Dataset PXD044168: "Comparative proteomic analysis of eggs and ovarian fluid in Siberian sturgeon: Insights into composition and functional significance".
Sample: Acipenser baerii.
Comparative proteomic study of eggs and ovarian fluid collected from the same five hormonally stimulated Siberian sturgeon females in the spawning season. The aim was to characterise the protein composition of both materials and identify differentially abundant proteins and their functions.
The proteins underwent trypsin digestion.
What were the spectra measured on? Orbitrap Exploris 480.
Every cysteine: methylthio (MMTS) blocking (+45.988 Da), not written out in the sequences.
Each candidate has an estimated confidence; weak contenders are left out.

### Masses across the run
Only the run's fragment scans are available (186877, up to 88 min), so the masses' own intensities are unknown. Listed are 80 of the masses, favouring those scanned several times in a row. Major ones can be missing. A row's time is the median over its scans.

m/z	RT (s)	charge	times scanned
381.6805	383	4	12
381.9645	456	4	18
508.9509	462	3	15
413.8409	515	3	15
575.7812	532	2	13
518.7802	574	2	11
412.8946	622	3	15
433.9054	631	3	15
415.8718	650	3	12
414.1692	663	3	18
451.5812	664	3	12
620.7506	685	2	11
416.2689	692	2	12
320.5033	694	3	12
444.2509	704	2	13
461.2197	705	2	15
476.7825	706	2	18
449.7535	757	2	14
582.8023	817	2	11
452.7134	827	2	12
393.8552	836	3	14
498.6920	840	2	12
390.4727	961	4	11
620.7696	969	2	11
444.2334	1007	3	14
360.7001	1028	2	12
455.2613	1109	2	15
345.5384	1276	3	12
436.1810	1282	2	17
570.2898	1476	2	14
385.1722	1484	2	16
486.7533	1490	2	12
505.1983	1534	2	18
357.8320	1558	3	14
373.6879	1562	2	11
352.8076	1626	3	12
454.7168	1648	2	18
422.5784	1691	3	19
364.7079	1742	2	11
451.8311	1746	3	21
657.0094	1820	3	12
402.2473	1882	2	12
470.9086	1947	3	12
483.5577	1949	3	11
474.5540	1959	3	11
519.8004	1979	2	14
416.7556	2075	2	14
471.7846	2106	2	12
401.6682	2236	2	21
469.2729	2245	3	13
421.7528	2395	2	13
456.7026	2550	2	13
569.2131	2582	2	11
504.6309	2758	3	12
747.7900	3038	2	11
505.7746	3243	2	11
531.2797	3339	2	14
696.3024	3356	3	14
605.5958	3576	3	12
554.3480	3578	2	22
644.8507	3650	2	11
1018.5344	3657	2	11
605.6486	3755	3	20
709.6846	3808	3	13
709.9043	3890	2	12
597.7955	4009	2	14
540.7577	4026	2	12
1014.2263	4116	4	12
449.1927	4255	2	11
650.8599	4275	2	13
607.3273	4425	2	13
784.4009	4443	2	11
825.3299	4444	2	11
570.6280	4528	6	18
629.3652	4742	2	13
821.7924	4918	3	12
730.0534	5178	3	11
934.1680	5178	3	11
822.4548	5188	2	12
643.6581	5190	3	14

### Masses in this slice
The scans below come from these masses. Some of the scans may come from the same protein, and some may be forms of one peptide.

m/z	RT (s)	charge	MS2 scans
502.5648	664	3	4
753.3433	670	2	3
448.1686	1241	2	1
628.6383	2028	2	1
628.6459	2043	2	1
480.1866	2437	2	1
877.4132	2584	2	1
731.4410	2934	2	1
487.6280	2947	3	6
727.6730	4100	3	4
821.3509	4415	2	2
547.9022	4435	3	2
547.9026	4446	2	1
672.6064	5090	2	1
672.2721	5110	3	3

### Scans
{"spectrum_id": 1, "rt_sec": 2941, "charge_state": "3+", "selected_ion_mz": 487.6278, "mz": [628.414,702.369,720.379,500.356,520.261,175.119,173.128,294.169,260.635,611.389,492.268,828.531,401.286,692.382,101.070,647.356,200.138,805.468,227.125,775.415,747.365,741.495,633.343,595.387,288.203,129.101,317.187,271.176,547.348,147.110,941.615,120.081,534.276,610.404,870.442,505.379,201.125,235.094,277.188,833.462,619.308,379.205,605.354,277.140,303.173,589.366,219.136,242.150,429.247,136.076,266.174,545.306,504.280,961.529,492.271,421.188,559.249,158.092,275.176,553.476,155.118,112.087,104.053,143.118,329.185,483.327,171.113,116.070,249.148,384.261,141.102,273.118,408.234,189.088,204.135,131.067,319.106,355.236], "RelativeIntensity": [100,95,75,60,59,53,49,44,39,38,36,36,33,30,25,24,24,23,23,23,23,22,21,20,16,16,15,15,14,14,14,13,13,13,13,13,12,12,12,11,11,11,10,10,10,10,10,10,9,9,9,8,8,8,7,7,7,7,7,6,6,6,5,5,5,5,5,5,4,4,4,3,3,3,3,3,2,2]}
Peptide: RHPELSIQVILR, very strong
From: Serum albumin 2 (EOD39_11471, A0A662YVA5, Acipenser ruthenus)
Annotated peaks: 101.070 imm(Q), 112.087 imm(R-NH3), 158.092 y1-NH3+, 173.128 internal LS-CO, 175.119 y1+, 201.125 internal LS, 242.150 internal IQ, 260.635 b4++, 266.174 a2+, 271.176 y2-NH3+, 277.140 b2-NH3+, 288.203 y2+, 294.169 b2+, 329.185 internal SIQ, 384.261 y3-NH3+, 401.286 y3+, 408.234 b7-H2O++, 483.327 y4-NH3+, 492.268 a4+, 500.356 y4+, 520.261 b4+, 605.354 a5+, 611.389 y5-NH3+, 628.414 y5+, 633.343 b5+, 692.382 a6+, 702.369 b6-H2O+, 720.379 b6+, 741.495 y6+, 805.468 a7+, 828.531 y7+, 833.462 b7+, 941.615 y8+, 961.529 b8+

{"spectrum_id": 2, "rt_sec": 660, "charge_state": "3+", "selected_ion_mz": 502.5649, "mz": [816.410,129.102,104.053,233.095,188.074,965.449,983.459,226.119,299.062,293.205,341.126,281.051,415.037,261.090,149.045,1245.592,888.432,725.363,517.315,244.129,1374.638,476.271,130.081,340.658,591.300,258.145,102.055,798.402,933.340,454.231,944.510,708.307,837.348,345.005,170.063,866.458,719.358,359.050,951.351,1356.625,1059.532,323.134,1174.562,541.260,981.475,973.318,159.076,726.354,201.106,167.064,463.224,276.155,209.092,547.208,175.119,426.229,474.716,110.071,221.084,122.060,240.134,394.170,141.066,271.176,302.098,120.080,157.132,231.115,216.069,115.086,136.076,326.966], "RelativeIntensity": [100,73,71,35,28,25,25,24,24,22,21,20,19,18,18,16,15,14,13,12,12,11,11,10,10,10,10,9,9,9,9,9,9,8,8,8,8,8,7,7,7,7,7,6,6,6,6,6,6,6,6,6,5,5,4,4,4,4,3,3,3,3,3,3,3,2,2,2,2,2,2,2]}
Peptide: MEADDKPQDLSEK, very strong
From: Serum albumin 2 (EOD39_11471, A0A662YVA5, Acipenser ruthenus)
Annotated peaks: 102.055 imm(E), 104.053 imm(M), 129.102 y1-H2O+, 233.095 a2+, 258.145 y2-H2O+, 261.090 b2+, 276.155 y2+, 302.098 internal ADD, 394.170 b7++, 454.231 internal PQDL, 476.271 y4+, 541.260 internal PQDLS, 591.300 y5+, 719.358 y6+, 798.402 y7-H2O+, 816.410 y7+, 944.510 y8+, 1059.532 y9+, 1174.562 y10+, 1245.592 y11+, 1356.625 y12-H2O+, 1374.638 y12+

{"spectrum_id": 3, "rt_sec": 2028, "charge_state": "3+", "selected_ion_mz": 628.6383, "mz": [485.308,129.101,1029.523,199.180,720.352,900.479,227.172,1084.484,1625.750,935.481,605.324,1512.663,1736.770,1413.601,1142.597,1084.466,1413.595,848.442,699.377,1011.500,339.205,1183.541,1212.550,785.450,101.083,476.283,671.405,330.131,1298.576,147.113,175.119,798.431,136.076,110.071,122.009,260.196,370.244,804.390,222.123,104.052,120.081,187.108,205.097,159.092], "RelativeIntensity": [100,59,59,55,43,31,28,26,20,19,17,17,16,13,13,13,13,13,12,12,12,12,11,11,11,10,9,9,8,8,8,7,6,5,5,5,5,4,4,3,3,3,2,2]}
Peptide: KQLVDDVCSKDETLSR selected as M+2, very strong
From: Serum albumin 2 (EOD39_11471, A0A662YVA5, Acipenser ruthenus)
Annotated peaks: 120.081 b2-H2O++, 175.119 y1+, 330.131 internal VDD, 370.244 b3+, 476.283 y4+, 605.324 y5+, 699.377 b6+, 720.352 y6+, 798.431 b7+, 848.442 y7+, 935.481 y8+, 1084.484 y9+, 1183.541 y10+, 1298.576 y11+, 1413.601 y12+, 1512.663 y13+, 1625.750 y14+, 1736.770 y15-NH3+

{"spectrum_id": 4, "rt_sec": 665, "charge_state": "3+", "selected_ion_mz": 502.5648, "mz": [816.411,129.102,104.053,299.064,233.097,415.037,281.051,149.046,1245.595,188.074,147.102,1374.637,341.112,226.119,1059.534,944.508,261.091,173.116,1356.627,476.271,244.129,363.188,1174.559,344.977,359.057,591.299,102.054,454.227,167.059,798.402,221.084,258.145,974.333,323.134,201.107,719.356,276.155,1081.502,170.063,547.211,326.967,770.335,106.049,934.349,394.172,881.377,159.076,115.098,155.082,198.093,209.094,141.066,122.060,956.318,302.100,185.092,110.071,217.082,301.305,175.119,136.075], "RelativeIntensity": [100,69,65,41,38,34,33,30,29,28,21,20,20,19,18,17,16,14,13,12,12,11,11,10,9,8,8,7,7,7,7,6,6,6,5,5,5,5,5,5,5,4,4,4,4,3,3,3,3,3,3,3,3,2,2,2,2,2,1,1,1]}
The same precursor as scan 2 and at about the same time. Shared peaks include scan 2's y5+, y6+, y7+, y8+, y9+, y10+, y11+ and y12+.
Peptide: MEADDKPQDLSEK, very strong
From: Serum albumin 2 (EOD39_11471, A0A662YVA5, Acipenser ruthenus)
Annotated peaks: 102.054 imm(E), 104.053 imm(M), 129.102 y1-H2O+, 217.082 internal SE, 226.119 internal PQ, 233.097 a2+, 244.129 internal DK, 258.145 y2-H2O+, 261.091 b2+, 276.155 y2+, 302.100 internal ADD, 363.188 y3+, 394.172 b7++, 454.227 internal PQDL, 476.271 y4+, 591.299 y5+, 719.356 y6+, 798.402 y7-H2O+, 816.411 y7+, 944.508 y8+, 1059.534 y9+, 1174.559 y10+, 1245.595 y11+, 1356.627 y12-H2O+, 1374.637 y12+

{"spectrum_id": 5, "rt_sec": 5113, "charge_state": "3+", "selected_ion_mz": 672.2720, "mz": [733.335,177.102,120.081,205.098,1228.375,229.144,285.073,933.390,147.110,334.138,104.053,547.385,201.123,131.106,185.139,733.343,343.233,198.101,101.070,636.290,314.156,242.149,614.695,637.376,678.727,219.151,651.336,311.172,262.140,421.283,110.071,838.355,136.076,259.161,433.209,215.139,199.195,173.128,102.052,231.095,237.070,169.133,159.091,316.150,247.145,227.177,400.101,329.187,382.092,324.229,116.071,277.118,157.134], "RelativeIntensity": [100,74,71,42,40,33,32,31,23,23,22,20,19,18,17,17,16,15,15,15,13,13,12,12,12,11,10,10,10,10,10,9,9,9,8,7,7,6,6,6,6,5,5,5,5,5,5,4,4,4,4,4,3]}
Peptide: GFEVILQSCCHDDDVDK, strong
From: Serum albumin 2 (EOD39_11471, A0A662YVA5, Acipenser ruthenus)
Annotated peaks: 101.070 imm(Q), 110.071 imm(H), 120.081 imm(F), 177.102 a2+, 205.098 b2+, 262.140 y2+, 334.138 b3+, 433.209 b4+, 614.695 y10++, 678.727 y11++, 1228.375 y10+

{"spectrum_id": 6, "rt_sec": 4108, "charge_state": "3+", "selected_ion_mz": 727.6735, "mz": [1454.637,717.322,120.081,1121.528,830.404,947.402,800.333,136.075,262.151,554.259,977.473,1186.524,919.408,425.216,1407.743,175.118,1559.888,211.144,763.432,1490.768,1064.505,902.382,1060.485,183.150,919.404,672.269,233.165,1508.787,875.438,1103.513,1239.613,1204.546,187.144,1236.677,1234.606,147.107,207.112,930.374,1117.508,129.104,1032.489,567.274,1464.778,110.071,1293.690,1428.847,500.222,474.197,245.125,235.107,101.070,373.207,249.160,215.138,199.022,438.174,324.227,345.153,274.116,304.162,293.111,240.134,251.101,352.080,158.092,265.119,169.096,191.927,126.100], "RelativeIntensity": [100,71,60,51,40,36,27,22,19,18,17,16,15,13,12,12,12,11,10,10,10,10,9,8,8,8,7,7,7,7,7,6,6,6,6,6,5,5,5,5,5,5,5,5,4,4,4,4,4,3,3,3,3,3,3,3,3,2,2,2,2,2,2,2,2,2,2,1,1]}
Peptide: YAQHGDQFLGSFLYEYSR, very strong
From: Serum albumin 2 (EOD39_11471, A0A662YVA5, Acipenser ruthenus)
Annotated peaks: 101.070 imm(Q), 110.071 imm(H), 120.081 imm(F), 136.075 imm(Y), 158.092 y1-NH3+, 175.118 y1+, 207.112 a2+, 235.107 b2+, 245.125 y2-NH3+, 251.101 internal YS, 262.151 y2+, 265.119 internal YE-CO, 293.111 internal YE, 345.153 b3-H2O+, 425.216 y3+, 438.174 internal QHGD, 474.197 b8++, 500.222 b4+, 554.259 y4+, 672.269 b6+, 717.322 y5+, 800.333 b7+, 830.404 y6+, 919.408 a8+, 930.374 b8-NH3+, 947.402 b8+, 977.473 y7+, 1032.489 a9+, 1060.485 b9+, 1064.505 y8+, 1103.513 y9-H2O+, 1117.508 b10+, 1121.528 y9+, 1186.524 b11-H2O+, 1204.546 b11+, 1234.606 y10+

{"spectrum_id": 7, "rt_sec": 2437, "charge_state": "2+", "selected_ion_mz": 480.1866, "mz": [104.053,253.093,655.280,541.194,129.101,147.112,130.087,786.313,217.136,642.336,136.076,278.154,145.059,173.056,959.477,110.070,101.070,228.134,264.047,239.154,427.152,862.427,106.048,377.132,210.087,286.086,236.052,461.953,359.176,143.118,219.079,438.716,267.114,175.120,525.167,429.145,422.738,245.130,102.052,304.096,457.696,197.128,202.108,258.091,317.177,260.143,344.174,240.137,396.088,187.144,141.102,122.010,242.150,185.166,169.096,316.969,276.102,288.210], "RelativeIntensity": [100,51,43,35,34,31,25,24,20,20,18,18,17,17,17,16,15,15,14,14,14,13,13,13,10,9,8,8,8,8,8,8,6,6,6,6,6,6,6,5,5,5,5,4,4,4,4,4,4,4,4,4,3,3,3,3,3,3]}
Peptide: GDMINCMK selected as M+2, strong
From: Serum albumin 2 (EOD39_11471, A0A662YVA5, Acipenser ruthenus)
Annotated peaks: 104.053 imm(M), 129.101 y1-H2O+, 130.087 y1-NH3+, 145.059 a2+, 147.112 y1+, 173.056 b2+, 260.143 y2-H2O+, 276.102 a3+, 278.154 y2+, 286.086 b3-H2O+, 304.096 b3+, 359.176 internal MIN, 377.132 internal INC, 427.152 y3+, 541.194 y4+

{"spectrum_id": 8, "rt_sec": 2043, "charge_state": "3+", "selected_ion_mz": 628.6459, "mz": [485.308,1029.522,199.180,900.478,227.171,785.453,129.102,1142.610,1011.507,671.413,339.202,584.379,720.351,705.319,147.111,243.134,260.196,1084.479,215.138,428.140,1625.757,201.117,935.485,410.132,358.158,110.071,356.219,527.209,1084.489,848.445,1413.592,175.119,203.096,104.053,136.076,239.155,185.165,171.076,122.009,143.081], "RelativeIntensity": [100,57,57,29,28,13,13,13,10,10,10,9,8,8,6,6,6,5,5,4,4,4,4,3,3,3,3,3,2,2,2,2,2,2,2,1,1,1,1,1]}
Peptide: KQLVDDVCSKDETLSR selected as M+2, strong
From: Serum albumin 2 (EOD39_11471, A0A662YVA5, Acipenser ruthenus)
Annotated peaks: 175.119 y1+, 239.155 b2-H2O+, 720.351 y6+, 848.445 y7+, 935.485 y8+, 1084.479 y9+, 1413.592 y12+, 1625.757 y14+

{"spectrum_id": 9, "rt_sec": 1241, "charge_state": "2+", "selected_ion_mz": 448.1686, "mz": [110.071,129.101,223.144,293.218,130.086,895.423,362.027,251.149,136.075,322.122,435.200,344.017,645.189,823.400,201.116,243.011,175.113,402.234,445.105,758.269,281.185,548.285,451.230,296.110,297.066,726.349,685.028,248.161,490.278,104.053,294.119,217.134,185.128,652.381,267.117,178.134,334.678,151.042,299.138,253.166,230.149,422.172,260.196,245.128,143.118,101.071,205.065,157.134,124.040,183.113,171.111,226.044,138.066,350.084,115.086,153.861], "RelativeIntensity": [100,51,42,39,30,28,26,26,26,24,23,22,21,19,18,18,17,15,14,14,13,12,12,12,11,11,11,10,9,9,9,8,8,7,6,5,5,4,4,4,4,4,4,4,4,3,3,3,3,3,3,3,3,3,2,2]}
Peptide: HLAECCK, strong
From: Serum albumin 2 (EOD39_11471, A0A662YVA5, Acipenser ruthenus)
Annotated peaks: 110.071 imm(H), 129.101 y1-H2O+, 130.086 y1-NH3+, 251.149 b2+, 296.110 y2+, 350.084 internal AEC, 445.105 y3+, 451.230 b4+, 645.189 y5+, 758.269 y6+

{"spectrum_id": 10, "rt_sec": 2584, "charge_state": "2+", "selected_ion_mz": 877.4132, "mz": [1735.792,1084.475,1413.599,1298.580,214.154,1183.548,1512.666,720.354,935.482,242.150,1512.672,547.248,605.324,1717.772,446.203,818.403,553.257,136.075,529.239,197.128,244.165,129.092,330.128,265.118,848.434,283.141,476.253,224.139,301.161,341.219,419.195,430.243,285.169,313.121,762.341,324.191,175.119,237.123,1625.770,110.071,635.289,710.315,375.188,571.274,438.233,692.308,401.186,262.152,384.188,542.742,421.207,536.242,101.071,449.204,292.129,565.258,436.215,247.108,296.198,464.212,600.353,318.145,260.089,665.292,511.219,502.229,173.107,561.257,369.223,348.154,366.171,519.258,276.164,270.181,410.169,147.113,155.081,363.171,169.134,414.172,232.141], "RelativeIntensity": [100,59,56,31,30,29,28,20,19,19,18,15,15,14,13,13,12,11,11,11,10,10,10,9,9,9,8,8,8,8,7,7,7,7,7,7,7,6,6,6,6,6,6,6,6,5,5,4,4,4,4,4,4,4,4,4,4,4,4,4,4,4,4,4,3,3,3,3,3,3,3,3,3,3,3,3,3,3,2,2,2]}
Peptide: QLVDDVCSKDETLSR, strong
From: Serum albumin 2 (EOD39_11471, A0A662YVA5, Acipenser ruthenus)
Annotated peaks: 101.071 a1+, 175.119 y1+, 214.154 a2+, 224.139 b2-H2O+, 242.150 b2+, 262.152 y2+, 324.191 b3-NH3+, 330.128 internal VDD, 341.219 b3+, 438.233 b4-H2O+, 542.742 y9++, 553.257 b5-H2O+, 571.274 b5+, 605.324 y5+, 720.354 y6+, 935.482 y8+, 1084.475 y9+, 1183.548 y10+, 1298.580 y11+, 1413.599 y12+, 1512.666 y13+, 1625.770 y14+

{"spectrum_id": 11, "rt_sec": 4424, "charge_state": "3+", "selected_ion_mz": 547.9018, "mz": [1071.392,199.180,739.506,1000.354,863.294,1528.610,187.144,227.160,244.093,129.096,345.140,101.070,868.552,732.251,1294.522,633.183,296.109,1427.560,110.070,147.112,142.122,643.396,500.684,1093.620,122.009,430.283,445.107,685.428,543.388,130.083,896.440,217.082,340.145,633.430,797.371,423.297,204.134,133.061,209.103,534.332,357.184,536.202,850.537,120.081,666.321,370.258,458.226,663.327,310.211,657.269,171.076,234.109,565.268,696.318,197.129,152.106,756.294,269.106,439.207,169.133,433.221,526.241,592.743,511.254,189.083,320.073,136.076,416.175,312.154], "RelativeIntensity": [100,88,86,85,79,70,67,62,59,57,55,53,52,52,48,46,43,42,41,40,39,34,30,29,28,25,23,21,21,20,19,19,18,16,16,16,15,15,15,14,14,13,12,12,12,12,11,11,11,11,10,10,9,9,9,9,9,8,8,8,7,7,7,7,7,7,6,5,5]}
Peptide: ITDQIAHMVSTCCK, very strong
From: Serum albumin 2 (EOD39_11471, A0A662YVA5, Acipenser ruthenus)
Annotated peaks: 101.070 imm(Q), 110.070 imm(H), 147.112 y1+, 187.144 a2+, 197.129 b2-H2O+, 209.103 internal AH, 217.082 internal TD, 244.093 internal DQ, 269.106 internal HM, 296.109 y2+, 312.154 b3-H2O+, 340.145 internal AHM, 345.140 internal TDQ, 445.107 y3+, 458.226 b4+, 500.684 y8++, 536.202 y9++, 592.743 y10++, 633.183 y5+, 732.251 y6+, 756.294 y13-NH3++, 863.294 y7+, 1000.354 y8+, 1071.392 y9+, 1294.522 y11-H2O+, 1427.560 y12+, 1528.610 y13+

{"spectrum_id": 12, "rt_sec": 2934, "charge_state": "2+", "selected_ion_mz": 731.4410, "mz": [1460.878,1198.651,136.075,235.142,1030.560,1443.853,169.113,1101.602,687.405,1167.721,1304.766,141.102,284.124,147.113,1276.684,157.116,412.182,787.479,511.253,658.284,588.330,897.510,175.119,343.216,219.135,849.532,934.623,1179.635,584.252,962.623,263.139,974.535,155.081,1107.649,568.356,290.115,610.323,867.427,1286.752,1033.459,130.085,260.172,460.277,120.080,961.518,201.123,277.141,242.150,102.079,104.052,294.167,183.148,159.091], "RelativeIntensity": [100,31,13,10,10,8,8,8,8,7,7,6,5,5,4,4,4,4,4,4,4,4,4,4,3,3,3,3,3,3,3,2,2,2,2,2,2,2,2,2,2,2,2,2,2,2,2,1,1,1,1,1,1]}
Peptide: RHPELSIQVILR selected as M+1, moderate
From: Serum albumin 2 (EOD39_11471, A0A662YVA5, Acipenser ruthenus), if the peptide is right
Annotated peaks: 175.119 y1+, 277.141 b2-NH3+, 294.167 b2+, 961.518 b8+, 1167.721 y10+, 1286.752 b11+, 1304.766 y11+

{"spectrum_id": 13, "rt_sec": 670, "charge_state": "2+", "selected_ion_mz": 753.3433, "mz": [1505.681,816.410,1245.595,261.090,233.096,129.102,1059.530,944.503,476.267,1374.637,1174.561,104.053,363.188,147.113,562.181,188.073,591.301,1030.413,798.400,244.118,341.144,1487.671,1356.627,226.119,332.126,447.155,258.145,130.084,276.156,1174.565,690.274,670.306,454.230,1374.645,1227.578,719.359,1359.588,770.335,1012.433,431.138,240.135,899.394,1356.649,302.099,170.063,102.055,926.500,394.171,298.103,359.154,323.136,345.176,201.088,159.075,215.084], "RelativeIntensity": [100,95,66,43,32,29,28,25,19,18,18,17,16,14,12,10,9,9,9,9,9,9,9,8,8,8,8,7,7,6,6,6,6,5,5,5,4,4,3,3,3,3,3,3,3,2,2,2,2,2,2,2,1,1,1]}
Same neutral mass as scan 4, in a different charge state and at about the same time. The peaks in common include scan 4's y5+, y6+, y7+, y8+, y9+, y10+, y11+ and y12+.
Peptide: MEADDKPQDLSEK, very strong
From: Serum albumin 2 (EOD39_11471, A0A662YVA5, Acipenser ruthenus)
Annotated peaks: 102.055 imm(E), 104.053 imm(M), 129.102 y1-H2O+, 147.113 y1+, 201.088 internal EA, 226.119 internal PQ, 233.096 a2+, 258.145 y2-H2O+, 261.090 b2+, 276.156 y2+, 302.099 internal ADD, 332.126 b3+, 341.144 internal PQD, 345.176 y3-H2O+, 359.154 internal DDK, 363.188 y3+, 394.171 b7++, 431.138 internal EADD, 447.155 b4+, 454.230 internal PQDL, 476.267 y4+, 562.181 b5+, 591.301 y5+, 670.306 internal PQDLSE, 690.274 b6+, 719.359 y6+, 798.400 y7-H2O+, 816.410 y7+, 926.500 y8-H2O+, 944.503 y8+, 1030.413 b9+, 1059.530 y9+, 1174.561 y10+, 1227.578 y11-H2O+, 1245.595 y11+, 1356.627 y12-H2O+, 1374.637 y12+, 1505.681 precursor+

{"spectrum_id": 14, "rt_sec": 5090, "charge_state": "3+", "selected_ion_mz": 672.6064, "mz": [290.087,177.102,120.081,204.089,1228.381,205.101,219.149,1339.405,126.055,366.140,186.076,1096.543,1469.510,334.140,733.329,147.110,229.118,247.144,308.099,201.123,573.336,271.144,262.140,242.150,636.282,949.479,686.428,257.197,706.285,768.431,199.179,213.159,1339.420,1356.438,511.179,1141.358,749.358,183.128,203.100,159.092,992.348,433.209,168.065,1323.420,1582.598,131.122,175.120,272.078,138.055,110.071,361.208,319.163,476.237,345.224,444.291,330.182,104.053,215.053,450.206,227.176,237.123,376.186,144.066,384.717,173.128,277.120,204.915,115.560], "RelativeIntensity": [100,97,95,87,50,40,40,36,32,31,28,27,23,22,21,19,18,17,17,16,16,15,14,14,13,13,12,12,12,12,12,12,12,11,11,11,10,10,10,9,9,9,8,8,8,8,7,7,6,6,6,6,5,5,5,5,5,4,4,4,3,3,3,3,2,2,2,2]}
Peptide: GFEVILQSCCHDDDVDK selected as M+1, very strong
From: Serum albumin 2 (EOD39_11471, A0A662YVA5, Acipenser ruthenus)
Annotated peaks: 110.071 imm(H), 120.081 imm(F), 147.110 y1+, 177.102 a2+, 205.101 b2+, 262.140 y2+, 334.140 b3+, 361.208 y3+, 376.186 internal FEV, 433.209 b4+, 476.237 y4+, 706.285 y6+, 992.348 y8+, 1141.358 y9+, 1228.381 y10+, 1339.405 y11-NH3+, 1356.438 y11+, 1469.510 y12+, 1582.598 y13+

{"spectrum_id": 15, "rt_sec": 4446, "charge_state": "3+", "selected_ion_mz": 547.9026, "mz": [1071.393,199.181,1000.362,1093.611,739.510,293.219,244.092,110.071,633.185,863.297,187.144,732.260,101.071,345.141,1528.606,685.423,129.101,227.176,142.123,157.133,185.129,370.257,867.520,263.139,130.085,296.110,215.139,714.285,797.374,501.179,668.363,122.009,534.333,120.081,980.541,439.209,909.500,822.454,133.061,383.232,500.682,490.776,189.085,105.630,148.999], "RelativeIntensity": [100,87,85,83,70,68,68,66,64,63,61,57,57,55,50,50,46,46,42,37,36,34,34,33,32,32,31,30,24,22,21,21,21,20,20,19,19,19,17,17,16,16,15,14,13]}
Same precursor as scan 11 and at about the same time. Shared peaks include that scan's y2+, y5+, y6+, y7+, y8+, y8++, y9+ and y13+.
Peptide: ITDQIAHMVSTCCK, very strong
From: Serum albumin 2 (EOD39_11471, A0A662YVA5, Acipenser ruthenus)
Annotated peaks: 101.071 imm(Q), 110.071 imm(H), 129.101 y1-H2O+, 130.085 y1-NH3+, 187.144 a2+, 215.139 b2+, 296.110 y2+, 345.141 internal TDQ, 439.209 internal AHMV, 500.682 y8++, 633.185 y5+, 714.285 y12++, 732.260 y6+, 863.297 y7+, 1000.362 y8+, 1071.393 y9+, 1528.606 y13+

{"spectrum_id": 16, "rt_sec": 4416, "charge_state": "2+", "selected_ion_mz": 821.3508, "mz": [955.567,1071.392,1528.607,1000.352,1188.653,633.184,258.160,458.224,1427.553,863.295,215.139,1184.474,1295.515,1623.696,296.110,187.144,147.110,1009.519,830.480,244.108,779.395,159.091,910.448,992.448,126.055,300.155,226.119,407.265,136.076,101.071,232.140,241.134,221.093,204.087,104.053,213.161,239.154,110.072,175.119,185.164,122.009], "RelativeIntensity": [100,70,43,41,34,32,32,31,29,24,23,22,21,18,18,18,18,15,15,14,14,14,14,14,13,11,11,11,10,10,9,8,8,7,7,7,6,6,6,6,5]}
Same neutral mass as scan 15, at another charge. The peaks in common include that scan's b2+, y2+, y5+, y7+, y8+, y9+ and y13+.
Peptide: ITDQIAHMVSTCCK, very strong
From: Serum albumin 2 (EOD39_11471, A0A662YVA5, Acipenser ruthenus)
Annotated peaks: 101.071 imm(Q), 104.053 imm(M), 110.072 imm(H), 147.110 y1+, 187.144 a2+, 215.139 b2+, 296.110 y2+, 458.224 b4+, 633.184 y5+, 863.295 y7+, 910.448 b8+, 1000.352 y8+, 1009.519 b9+, 1071.392 y9+, 1184.474 y10+, 1295.515 y11-NH3+, 1427.553 y12+, 1528.607 y13+

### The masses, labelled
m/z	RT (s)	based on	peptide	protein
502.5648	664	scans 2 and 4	MEADDKPQDLSEK	Serum albumin 2 (A0A662YVA5)
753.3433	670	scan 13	MEADDKPQDLSEK	Serum albumin 2 (A0A662YVA5)
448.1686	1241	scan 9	HLAECCK	Serum albumin 2 (A0A662YVA5)
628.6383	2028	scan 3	KQLVDDVCSKDETLSR selected as M+2	Serum albumin 2 (A0A662YVA5)
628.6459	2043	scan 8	KQLVDDVCSKDETLSR selected as M+2	Serum albumin 2 (A0A662YVA5)
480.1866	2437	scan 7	GDMINCMK selected as M+2	Serum albumin 2 (A0A662YVA5)
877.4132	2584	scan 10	QLVDDVCSKDETLSR	Serum albumin 2 (A0A662YVA5)
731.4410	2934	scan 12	RHPELSIQVILR selected as M+1 (uncertain)	Serum albumin 2 (A0A662YVA5), if the peptide is right
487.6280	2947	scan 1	RHPELSIQVILR	Serum albumin 2 (A0A662YVA5)
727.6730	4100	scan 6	YAQHGDQFLGSFLYEYSR	Serum albumin 2 (A0A662YVA5)
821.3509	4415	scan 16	ITDQIAHMVSTCCK	Serum albumin 2 (A0A662YVA5)
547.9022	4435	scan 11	ITDQIAHMVSTCCK	Serum albumin 2 (A0A662YVA5)
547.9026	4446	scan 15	ITDQIAHMVSTCCK	Serum albumin 2 (A0A662YVA5)
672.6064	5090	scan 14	GFEVILQSCCHDDDVDK selected as M+1	Serum albumin 2 (A0A662YVA5)
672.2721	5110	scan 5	GFEVILQSCCHDDDVDK	Serum albumin 2 (A0A662YVA5)

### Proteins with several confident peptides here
- Scans 1, 2, 3, 4, 5, 6, 7, 8, 9, 10, 11, 13, 14, 15 and 16: 9 peptides of Serum albumin 2 (EOD39_11471, A0A662YVA5, Acipenser ruthenus). These scans cover residues 222-238, 296-317, 320-335, 338-344, 357-369 and 383-412 of its 690 residues. Scan 12 may belong here too.